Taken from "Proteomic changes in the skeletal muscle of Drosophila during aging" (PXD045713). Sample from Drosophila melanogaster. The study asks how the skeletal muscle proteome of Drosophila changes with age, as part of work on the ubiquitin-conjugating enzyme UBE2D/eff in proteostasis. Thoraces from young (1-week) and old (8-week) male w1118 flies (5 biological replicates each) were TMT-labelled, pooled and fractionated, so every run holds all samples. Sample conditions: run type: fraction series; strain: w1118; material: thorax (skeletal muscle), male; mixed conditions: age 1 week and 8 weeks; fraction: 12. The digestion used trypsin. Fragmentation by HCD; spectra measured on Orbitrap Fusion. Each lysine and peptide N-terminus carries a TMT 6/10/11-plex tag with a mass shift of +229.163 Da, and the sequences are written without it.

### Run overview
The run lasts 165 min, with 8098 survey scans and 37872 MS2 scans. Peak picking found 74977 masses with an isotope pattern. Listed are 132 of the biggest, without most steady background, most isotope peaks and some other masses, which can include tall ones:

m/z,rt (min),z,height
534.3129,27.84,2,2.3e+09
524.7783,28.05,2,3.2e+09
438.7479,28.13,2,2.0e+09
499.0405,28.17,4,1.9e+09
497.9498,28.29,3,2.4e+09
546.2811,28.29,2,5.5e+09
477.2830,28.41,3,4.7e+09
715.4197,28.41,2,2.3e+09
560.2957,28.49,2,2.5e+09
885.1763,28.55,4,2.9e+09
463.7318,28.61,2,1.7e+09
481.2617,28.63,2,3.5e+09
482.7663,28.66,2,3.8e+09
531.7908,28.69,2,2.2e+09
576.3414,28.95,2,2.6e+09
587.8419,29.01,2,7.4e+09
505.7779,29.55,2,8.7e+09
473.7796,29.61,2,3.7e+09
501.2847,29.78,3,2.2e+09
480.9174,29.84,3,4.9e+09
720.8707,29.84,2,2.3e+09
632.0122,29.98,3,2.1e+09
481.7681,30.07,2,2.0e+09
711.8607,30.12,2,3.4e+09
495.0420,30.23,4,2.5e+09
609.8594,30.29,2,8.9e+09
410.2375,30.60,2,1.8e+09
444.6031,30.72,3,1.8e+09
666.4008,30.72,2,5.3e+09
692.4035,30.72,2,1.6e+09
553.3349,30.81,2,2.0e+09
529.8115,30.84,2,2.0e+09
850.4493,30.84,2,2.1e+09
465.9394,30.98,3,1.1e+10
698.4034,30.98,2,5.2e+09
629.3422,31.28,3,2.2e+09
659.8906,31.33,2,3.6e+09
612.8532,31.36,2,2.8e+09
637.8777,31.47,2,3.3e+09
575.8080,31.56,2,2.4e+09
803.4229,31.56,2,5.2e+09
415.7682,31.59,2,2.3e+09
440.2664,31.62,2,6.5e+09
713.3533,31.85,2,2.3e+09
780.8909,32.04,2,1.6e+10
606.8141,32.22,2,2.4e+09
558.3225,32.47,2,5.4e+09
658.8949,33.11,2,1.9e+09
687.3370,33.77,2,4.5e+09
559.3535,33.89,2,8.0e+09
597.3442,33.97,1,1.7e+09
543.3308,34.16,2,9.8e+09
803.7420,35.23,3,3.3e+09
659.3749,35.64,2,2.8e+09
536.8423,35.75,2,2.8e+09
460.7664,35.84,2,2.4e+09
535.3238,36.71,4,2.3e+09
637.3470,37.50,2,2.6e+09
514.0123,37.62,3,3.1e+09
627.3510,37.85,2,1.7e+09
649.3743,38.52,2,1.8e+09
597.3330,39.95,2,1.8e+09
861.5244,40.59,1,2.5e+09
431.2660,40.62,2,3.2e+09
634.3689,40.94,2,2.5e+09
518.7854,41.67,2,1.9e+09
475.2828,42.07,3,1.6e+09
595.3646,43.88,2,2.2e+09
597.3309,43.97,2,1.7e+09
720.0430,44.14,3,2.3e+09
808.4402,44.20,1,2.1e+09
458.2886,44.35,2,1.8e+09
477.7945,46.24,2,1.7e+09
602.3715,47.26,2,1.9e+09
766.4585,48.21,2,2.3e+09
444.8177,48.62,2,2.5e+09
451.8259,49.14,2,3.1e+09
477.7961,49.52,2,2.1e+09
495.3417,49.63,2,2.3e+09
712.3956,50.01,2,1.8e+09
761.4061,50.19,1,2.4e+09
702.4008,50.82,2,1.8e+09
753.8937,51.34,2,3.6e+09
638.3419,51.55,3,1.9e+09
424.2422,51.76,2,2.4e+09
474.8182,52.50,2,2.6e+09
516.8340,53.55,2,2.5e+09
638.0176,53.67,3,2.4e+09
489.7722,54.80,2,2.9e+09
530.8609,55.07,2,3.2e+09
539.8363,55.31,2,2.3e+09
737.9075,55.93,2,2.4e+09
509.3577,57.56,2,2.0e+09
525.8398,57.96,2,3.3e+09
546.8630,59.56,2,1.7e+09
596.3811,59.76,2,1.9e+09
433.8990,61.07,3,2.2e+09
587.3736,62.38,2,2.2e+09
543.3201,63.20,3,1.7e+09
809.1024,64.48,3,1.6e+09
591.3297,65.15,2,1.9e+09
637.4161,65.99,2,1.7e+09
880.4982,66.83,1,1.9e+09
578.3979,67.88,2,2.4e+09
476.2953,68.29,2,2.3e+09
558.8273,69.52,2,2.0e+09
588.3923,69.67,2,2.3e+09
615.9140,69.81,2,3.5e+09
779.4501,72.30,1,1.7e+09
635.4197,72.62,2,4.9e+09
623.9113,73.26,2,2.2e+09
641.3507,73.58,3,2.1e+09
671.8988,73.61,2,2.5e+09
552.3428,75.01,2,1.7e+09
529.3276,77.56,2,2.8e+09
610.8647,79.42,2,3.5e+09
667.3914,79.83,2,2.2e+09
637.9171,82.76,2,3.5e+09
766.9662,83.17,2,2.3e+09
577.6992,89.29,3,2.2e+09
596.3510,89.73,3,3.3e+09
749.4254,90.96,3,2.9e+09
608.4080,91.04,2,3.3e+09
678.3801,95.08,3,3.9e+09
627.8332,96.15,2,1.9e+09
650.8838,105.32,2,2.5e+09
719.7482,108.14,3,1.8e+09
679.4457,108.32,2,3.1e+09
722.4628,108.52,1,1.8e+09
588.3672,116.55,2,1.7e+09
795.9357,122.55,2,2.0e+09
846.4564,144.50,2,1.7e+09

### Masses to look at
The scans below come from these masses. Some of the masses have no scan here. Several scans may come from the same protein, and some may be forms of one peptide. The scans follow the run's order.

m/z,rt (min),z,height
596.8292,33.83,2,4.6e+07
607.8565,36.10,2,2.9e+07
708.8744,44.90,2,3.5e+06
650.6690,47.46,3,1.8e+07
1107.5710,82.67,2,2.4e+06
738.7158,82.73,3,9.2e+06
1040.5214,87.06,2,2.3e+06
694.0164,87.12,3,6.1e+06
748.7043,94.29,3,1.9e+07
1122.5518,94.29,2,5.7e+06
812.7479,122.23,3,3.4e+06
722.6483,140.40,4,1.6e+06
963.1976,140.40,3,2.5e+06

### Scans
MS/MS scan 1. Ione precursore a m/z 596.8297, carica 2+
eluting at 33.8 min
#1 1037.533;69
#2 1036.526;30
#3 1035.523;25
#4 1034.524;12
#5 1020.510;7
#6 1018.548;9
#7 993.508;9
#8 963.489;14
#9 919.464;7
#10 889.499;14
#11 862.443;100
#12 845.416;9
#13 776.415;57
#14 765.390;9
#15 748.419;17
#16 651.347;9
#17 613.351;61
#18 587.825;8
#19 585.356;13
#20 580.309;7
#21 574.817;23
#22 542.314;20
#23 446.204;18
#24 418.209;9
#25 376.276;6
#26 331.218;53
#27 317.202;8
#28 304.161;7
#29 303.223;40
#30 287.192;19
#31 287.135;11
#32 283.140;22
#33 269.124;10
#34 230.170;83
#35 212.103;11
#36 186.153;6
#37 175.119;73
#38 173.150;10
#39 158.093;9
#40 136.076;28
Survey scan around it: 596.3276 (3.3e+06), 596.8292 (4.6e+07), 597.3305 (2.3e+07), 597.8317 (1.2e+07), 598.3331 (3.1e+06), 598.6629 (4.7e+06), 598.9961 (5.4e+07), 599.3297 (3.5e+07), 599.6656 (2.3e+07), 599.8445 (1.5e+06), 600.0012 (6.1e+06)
Peak identities: 175.119 (y1); 304.161 (y2); 580.309 (y4); 651.347 (y5); 765.390 (y6); 862.443 (y7); 331.218 (b1); 542.314 (b3); 613.351 (b4); 776.415 (b5); 889.499 (b6); 1018.548 (b7); 158.093 (y1-NH3); 287.135 (y2-NH3); 845.416 (y7-NH3); 303.223 (a1); 585.356 (a4); 748.419 (a5); 587.825 (precursor-H2O(2+)); 212.103 (int. PN); 283.140 (int. PNA); 446.204 (int. PNAY); 136.076 (imm(Y)); 230.170 (tag ion)
Top candidate: TPNAYIER
Reliability: 0.99
Protein: Large ribosomal subunit protein uL24m (mRpL24, Q9VMY1)

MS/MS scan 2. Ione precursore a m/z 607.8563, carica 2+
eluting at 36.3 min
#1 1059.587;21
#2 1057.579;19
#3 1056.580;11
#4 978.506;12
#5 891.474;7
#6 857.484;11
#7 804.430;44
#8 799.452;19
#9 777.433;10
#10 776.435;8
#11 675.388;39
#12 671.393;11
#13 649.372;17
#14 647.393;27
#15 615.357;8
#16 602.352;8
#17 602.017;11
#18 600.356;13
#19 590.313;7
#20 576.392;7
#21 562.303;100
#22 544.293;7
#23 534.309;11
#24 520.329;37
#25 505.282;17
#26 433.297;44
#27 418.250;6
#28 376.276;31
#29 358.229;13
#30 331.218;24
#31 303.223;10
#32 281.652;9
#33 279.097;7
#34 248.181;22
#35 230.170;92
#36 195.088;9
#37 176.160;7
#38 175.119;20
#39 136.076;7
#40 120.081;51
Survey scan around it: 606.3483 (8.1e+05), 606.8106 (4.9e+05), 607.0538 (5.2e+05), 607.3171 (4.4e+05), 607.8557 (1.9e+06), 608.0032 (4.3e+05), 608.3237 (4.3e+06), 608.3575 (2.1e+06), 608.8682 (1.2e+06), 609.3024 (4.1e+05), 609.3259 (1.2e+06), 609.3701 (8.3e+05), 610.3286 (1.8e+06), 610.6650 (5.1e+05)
Peak identities: 175.119 (y1); 615.357 (y5); 857.484 (y7); 358.229 (b1); 600.356 (b3); 671.393 (b4); 799.452 (b5); 230.170 (tag ion)
Top candidate: QLEAQLQR
Reliability: 0.90
Protein: Dystrophin, isoforms A/C/F/G/H (Dys, Q9VDW6)

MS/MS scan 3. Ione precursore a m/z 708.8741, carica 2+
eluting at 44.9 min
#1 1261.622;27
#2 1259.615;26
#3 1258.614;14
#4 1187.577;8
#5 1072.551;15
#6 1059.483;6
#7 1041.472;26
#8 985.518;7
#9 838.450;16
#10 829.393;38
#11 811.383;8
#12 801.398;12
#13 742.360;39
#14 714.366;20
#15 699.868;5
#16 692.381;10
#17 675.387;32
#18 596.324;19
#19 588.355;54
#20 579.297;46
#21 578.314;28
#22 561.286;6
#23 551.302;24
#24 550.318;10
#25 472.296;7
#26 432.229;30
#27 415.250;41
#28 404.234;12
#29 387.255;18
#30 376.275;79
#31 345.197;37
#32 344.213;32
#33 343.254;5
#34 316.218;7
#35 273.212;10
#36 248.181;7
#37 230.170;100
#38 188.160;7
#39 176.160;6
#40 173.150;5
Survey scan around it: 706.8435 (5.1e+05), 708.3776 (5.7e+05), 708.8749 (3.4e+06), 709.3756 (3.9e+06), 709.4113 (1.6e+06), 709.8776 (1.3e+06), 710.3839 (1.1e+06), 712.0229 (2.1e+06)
Peak identities: 376.275 (y1); 588.355 (y3); 675.387 (y4); 838.450 (y5); 985.518 (y6); 1072.551 (y7); 345.197 (b1); 432.229 (b2); 579.297 (b3); 742.360 (b4); 829.393 (b5); 1041.472 (b7); 561.286 (b3-H2O); 811.383 (b5-H2O); 404.234 (a2); 551.302 (a3); 714.366 (a4); 801.398 (a5); 699.868 (precursor-H2O(2+)); 230.170 (tag ion)
Top candidate: DSFYSPDK
Reliability: 0.99
Protein: Dystrophin, isoforms A/C/F/G/H (Dys, Q9VDW6)

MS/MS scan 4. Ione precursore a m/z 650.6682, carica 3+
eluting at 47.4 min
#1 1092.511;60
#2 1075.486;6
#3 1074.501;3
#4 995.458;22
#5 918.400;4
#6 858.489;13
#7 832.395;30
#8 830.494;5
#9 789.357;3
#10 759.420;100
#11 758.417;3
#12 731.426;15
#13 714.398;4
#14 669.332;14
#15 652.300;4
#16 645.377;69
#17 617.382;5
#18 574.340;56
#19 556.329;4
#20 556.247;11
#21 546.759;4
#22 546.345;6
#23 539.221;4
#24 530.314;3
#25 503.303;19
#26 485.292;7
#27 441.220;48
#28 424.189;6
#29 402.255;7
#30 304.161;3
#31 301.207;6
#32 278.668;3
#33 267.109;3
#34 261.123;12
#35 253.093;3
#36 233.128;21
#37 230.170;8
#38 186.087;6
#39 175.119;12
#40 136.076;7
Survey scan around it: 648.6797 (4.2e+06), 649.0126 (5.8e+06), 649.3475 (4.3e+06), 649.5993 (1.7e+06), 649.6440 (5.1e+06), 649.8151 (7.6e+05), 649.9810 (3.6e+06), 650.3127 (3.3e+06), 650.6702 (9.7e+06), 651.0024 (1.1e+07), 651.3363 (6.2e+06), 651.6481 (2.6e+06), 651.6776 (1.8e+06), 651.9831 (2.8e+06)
Peak identities: 175.119 (y1); 304.161 (y2); 441.220 (y3); 556.247 (y4); 669.332 (y5); 832.395 (y6); 995.458 (y7); 1092.511 (y8); 546.759 (y8(2+)); 301.207 (b1); 402.255 (b2); 503.303 (b3); 574.340 (b4); 645.377 (b5); 759.420 (b6); 858.489 (b7); 424.189 (y3-NH3); 539.221 (y4-NH3); 652.300 (y5-NH3); 1074.501 (y8-H2O); 1075.486 (y8-NH3); 485.292 (b3-H2O); 556.329 (b4-H2O); 546.345 (a4); 617.382 (a5); 731.426 (a6); 830.494 (a7); 186.087 (int. AN); 233.128 (int. PY-CO); 253.093 (int. DH); 261.123 (int. PY); 267.109 (int. HE); 789.357 (int. PYYIDH); 136.076 (imm(Y)); 230.170 (tag ion)
Top candidate: ATTAANVPYYIDHER
Reliability: 0.99
Protein: Dystrophin, isoforms A/C/F/G/H (Dys, Q9VDW6)

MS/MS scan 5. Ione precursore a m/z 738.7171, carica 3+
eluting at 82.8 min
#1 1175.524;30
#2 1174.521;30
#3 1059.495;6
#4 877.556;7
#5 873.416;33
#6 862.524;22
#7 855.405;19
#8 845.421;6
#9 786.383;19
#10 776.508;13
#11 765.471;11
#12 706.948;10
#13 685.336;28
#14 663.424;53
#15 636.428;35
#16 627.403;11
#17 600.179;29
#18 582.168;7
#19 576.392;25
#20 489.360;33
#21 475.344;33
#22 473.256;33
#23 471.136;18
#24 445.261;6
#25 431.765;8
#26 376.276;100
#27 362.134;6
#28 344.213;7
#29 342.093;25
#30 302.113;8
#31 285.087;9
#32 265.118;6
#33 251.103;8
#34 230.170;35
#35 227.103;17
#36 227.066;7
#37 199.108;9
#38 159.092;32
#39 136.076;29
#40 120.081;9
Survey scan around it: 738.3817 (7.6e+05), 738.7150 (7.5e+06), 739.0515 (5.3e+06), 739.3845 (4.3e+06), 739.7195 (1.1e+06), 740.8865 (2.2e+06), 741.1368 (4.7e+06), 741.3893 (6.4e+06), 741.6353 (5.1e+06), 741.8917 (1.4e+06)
Peak identities: 376.276 (y1); 475.344 (y2); 576.392 (y3); 663.424 (y4); 776.508 (y5); 877.556 (y6); 344.213 (b1); 473.256 (b2); 685.336 (b4); 786.383 (b5); 873.416 (b6); 1059.495 (b7); 1174.521 (b8); 855.405 (b6-H2O); 445.261 (a2); 845.421 (a6); 199.108 (int. EP-CO); 227.103 (int. EP); 265.118 (int. YT); 302.113 (int. WD); 136.076 (imm(Y)); 159.092 (imm(W)); 230.170 (tag ion); 1175.524 (b8 M+1)
Top candidate: NEPDTSWDYTLSTVK
Reliability: 0.99
Protein: Smooth, isoform T (sm, A0A0B4K7I2)

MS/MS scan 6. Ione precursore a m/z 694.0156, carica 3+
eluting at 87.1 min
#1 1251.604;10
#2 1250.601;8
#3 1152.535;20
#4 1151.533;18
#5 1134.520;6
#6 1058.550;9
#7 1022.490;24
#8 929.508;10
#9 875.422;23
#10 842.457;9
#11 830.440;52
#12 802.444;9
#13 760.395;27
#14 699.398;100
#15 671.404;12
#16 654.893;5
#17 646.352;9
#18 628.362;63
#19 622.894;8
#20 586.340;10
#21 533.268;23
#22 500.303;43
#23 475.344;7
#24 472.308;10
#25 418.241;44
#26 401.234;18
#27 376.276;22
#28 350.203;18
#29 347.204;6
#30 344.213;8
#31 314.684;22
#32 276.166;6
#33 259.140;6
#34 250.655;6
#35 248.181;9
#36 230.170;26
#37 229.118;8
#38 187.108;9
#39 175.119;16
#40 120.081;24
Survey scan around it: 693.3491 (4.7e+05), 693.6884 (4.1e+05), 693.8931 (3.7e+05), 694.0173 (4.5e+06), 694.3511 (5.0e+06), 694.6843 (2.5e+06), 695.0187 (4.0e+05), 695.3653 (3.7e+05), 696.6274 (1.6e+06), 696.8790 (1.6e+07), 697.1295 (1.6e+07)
Peak identities: 175.119 (y1); 276.166 (y2); 347.204 (y3); 418.241 (y4); 533.268 (y5); 646.352 (y6); 760.395 (y7); 875.422 (y8); 1022.490 (y9); 1151.533 (y10); 1250.601 (y11); 344.213 (b1); 401.234 (b2); 500.303 (b3); 628.362 (b4); 699.398 (b5); 830.440 (b6); 929.508 (b7); 1058.550 (b8); 259.140 (y2-NH3); 472.308 (a3); 671.404 (a5); 802.444 (a6); 229.118 (int. VE); 120.081 (imm(F)); 230.170 (tag ion); 1152.535 (y10 M+1); 1251.604 (y11 M+1)
Top candidate: NGVQAMVEFDNLDAATR
Reliability: 0.99
Protein: Smooth, isoform T (sm, A0A0B4K7I2)

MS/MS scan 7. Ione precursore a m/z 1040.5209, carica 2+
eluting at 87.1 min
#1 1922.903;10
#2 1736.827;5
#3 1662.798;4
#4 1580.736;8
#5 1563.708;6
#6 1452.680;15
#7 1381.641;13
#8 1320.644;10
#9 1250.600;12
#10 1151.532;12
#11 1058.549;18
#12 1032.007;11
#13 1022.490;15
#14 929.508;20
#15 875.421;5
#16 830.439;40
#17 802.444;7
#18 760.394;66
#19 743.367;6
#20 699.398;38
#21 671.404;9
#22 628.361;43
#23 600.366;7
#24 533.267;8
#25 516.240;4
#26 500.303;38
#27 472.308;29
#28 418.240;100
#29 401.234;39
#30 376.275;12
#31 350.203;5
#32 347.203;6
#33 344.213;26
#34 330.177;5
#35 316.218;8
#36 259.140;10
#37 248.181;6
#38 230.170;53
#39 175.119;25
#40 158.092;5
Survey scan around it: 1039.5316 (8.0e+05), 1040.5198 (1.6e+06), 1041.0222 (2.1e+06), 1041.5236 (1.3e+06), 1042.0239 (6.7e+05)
The same neutral mass as scan 6, at another charge and at about the same time. Shared peaks include scan 6's y3, y4, y5, y7, y8, y9, y10 and y11.
Peak identities: 175.119 (y1); 347.203 (y3); 418.240 (y4); 533.267 (y5); 760.394 (y7); 875.421 (y8); 1022.490 (y9); 1151.532 (y10); 1250.600 (y11); 1381.641 (y12); 1452.680 (y13); 1580.736 (y14); 1736.827 (y16); 344.213 (b1); 401.234 (b2); 500.303 (b3); 628.361 (b4); 699.398 (b5); 830.439 (b6); 929.508 (b7); 1058.549 (b8); 1320.644 (b10); 1662.798 (b13); 158.092 (y1-NH3); 259.140 (y2-NH3); 330.177 (y3-NH3); 516.240 (y5-NH3); 743.367 (y7-NH3); 1563.708 (y14-NH3); 316.218 (a1); 472.308 (a3); 600.366 (a4); 671.404 (a5); 802.444 (a6); 1032.007 (precursor-NH3(2+)); 230.170 (tag ion)
Top candidate: NGVQAMVEFDNLDAATR
Reliability: 0.99
Protein: Smooth, isoform T (sm, A0A0B4K7I2)

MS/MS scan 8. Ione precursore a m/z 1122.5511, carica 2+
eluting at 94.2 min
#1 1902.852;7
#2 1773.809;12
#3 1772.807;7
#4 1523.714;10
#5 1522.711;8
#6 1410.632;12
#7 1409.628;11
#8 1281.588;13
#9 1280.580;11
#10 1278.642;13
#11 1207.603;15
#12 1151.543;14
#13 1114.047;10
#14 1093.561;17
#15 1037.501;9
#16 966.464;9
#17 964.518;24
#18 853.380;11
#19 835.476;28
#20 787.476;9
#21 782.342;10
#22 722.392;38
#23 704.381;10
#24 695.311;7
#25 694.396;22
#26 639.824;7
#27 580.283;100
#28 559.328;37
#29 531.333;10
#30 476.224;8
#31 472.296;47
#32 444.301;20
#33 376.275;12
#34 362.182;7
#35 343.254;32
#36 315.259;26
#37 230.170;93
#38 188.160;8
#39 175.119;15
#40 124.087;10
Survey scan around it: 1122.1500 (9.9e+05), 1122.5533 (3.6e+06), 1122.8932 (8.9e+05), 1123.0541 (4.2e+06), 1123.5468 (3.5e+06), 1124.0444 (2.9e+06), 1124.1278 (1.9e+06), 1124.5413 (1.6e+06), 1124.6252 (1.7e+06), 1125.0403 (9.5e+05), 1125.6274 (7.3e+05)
Peak identities: 175.119 (y1); 580.283 (y5); 695.311 (y6); 782.342 (y7); 853.380 (y8); 966.464 (y9); 1037.501 (y10); 1151.543 (y11); 1280.580 (y12); 1409.628 (y13); 1522.711 (y14); 1772.807 (y16); 343.254 (b1); 472.296 (b2); 559.328 (b3); 722.392 (b4); 835.476 (b5); 964.518 (b6); 1093.561 (b7); 1207.603 (b8); 1278.642 (b9); 362.182 (y3-NH3); 476.224 (y4-NH3); 704.381 (b4-H2O); 315.259 (a1); 444.301 (a2); 531.333 (a3); 694.396 (a4); 1114.047 (precursor-NH3(2+)); 230.170 (tag ion); 1281.588 (y12 M+1); 1410.632 (y13 M+1); 1523.714 (y14 M+1); 1773.809 (y16 M+1)
Top candidate: LESYLEENALASDSNFGR
Reliability: 0.99
Protein: Tetratricopeptide repeat domain 7, isoform A (Ttc7, Q7KN74)

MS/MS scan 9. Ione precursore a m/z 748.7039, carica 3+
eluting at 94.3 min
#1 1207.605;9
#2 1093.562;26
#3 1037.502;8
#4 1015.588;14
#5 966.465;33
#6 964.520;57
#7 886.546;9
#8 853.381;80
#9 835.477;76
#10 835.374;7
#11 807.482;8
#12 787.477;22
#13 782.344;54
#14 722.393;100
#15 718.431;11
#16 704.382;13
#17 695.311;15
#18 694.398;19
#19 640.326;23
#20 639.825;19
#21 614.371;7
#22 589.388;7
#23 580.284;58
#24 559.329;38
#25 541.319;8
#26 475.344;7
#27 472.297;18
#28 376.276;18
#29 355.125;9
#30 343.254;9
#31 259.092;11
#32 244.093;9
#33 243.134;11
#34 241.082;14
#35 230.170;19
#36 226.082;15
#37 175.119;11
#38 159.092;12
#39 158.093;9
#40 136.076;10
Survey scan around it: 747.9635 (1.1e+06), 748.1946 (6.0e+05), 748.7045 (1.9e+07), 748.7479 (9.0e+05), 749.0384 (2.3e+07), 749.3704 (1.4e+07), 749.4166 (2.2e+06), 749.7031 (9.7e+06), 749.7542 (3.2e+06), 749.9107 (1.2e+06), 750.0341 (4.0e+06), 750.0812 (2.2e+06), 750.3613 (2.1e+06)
Same neutral mass as scan 8, at another charge and at about the same time. The peaks in common include that scan's b8, y1, y5, y6, y7, y8, y9 and y10.
Peak identities: 175.119 (y1); 580.284 (y5); 695.311 (y6); 782.344 (y7); 853.381 (y8); 966.465 (y9); 1037.502 (y10); 343.254 (b1); 472.297 (b2); 559.329 (b3); 722.393 (b4); 835.477 (b5); 964.520 (b6); 1093.562 (b7); 1207.605 (b8); 158.093 (y1-NH3); 835.374 (y8-H2O); 541.319 (b3-H2O); 704.382 (b4-H2O); 694.398 (a4); 807.482 (a5); 226.082 (int. EN-H2O); 241.082 (int. EE-H2O); 243.134 (int. LE); 244.093 (int. EN); 259.092 (int. EE); 136.076 (imm(Y)); 230.170 (tag ion)
Top candidate: LESYLEENALASDSNFGR
Reliability: 0.99
Protein: Tetratricopeptide repeat domain 7, isoform A (Ttc7, Q7KN74)

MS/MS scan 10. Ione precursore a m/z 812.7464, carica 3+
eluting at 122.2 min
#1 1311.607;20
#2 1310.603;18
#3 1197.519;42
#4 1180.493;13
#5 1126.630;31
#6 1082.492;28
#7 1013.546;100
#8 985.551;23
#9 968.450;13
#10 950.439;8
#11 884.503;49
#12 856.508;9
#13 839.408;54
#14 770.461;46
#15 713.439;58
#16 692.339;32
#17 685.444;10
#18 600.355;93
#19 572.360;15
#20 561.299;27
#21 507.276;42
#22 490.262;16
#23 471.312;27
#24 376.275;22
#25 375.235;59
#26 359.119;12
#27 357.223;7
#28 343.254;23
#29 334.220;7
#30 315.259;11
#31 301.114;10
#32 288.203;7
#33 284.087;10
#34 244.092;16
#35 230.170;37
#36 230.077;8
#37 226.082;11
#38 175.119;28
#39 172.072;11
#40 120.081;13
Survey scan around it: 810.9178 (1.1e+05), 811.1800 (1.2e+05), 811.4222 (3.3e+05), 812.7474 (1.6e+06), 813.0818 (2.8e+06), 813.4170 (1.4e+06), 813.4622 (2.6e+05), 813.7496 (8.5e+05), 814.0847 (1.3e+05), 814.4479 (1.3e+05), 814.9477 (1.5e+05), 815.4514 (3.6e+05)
Peak identities: 175.119 (y1); 288.203 (y2); 375.235 (y3); 490.262 (y4); 561.299 (y5); 692.339 (y6); 839.408 (y7); 968.450 (y8); 1082.492 (y9); 1197.519 (y10); 1310.603 (y11); 343.254 (b1); 471.312 (b2); 600.355 (b3); 713.439 (b4); 770.461 (b5); 884.503 (b6); 1013.546 (b7); 1126.630 (b8); 357.223 (y3-H2O); 950.439 (y8-H2O); 1180.493 (y10-NH3); 315.259 (a1); 572.360 (a3); 685.444 (a4); 856.508 (a6); 985.551 (a7); 172.072 (int. GN); 226.082 (int. NE-H2O); 230.077 (int. DN); 244.092 (int. NE); 301.114 (int. GNE); 359.119 (int. DNE); 120.081 (imm(F)); 230.170 (tag ion); 1311.607 (y11 M+1)
Top candidate: IQEIGNELIDNEFMADSIR
Reliability: 0.99
Protein: Dystrophin, isoforms A/C/F/G/H (Dys, Q9VDW6)

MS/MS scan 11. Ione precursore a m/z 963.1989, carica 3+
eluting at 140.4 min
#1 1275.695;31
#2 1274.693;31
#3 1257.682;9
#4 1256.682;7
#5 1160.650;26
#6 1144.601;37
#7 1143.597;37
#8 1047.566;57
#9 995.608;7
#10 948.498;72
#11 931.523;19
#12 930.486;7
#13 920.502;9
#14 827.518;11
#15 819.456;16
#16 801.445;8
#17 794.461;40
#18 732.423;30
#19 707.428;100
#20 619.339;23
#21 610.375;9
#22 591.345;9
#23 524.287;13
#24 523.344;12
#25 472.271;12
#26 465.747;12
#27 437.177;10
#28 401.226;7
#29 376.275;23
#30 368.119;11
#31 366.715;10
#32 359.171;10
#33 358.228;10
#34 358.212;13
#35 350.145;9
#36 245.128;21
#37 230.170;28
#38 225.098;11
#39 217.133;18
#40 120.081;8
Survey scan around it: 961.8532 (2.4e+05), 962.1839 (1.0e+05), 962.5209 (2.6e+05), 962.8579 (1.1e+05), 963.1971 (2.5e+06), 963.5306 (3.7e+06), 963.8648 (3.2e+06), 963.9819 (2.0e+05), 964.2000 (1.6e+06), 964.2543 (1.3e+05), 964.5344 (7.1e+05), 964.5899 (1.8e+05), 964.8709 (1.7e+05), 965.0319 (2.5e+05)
Peak identities: 376.275 (y1); 523.344 (y2); 610.375 (y3); 707.428 (y4); 794.461 (y5); 931.523 (y6); 1143.597 (y8); 1256.682 (y9); 358.228 (b1); 472.271 (b2); 619.339 (b3); 732.423 (b4); 819.456 (b5); 948.498 (b6); 1047.566 (b7); 1160.650 (b8); 1274.693 (b9); 801.445 (b5-H2O); 930.486 (b6-H2O); 591.345 (a3); 920.502 (a6); 217.133 (int. PF-CO); 225.098 (int. HS); 245.128 (int. PF); 350.145 (int. PDH); 358.212 (int. PFL); 359.171 (int. NPF); 437.177 (int. PDHS); 120.081 (imm(F)); 230.170 (tag ion); 1144.601 (y8 M+1); 1257.682 (y9 M+1); 1275.695 (b9 M+1)
Top candidate: QNFLSEVINPFLLPDHSPSFK
Reliability: 0.99
Protein: Smooth, isoform T (sm, A0A0B4K7I2)

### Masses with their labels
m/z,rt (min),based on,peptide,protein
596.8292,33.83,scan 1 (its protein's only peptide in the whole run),TPNAYIER,mRpL24 (rests on one peptide)
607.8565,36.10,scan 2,QLEAQLQR,Dys
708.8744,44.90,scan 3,DSFYSPDK,Dys
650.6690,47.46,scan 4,ATTAANVPYYIDHER,Dys
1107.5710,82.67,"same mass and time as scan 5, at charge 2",NEPDTSWDYTLSTVK,"Smooth, isoform T (A0A0B4K7I2)"
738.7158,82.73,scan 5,NEPDTSWDYTLSTVK,"Smooth, isoform T (A0A0B4K7I2)"
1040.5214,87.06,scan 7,NGVQAMVEFDNLDAATR,"Smooth, isoform T (A0A0B4K7I2)"
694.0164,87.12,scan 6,NGVQAMVEFDNLDAATR,"Smooth, isoform T (A0A0B4K7I2)"
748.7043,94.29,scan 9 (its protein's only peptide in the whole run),LESYLEENALASDSNFGR,Ttc7 (rests on one peptide)
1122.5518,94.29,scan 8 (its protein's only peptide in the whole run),LESYLEENALASDSNFGR,Ttc7 (rests on one peptide)
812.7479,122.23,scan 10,IQEIGNELIDNEFMADSIR,Dys
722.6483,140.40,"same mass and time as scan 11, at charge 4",QNFLSEVINPFLLPDHSPSFK,"Smooth, isoform T (A0A0B4K7I2)"
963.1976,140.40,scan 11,QNFLSEVINPFLLPDHSPSFK,"Smooth, isoform T (A0A0B4K7I2)"

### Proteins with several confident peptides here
- Scans 2, 3, 4 and 10: 4 peptides of Dystrophin, isoforms A/C/F/G/H (Dys, Q9VDW6). These scans cover residues 1231-1249, 1924-1931, 2858-2872 and 3374-3381 of its 3598 residues.
- Scans 5, 6, 7 and 11: 3 peptides of Smooth, isoform T (sm, A0A0B4K7I2). These scans cover residues 118-134, 166-180 and 393-413 of its 552 residues.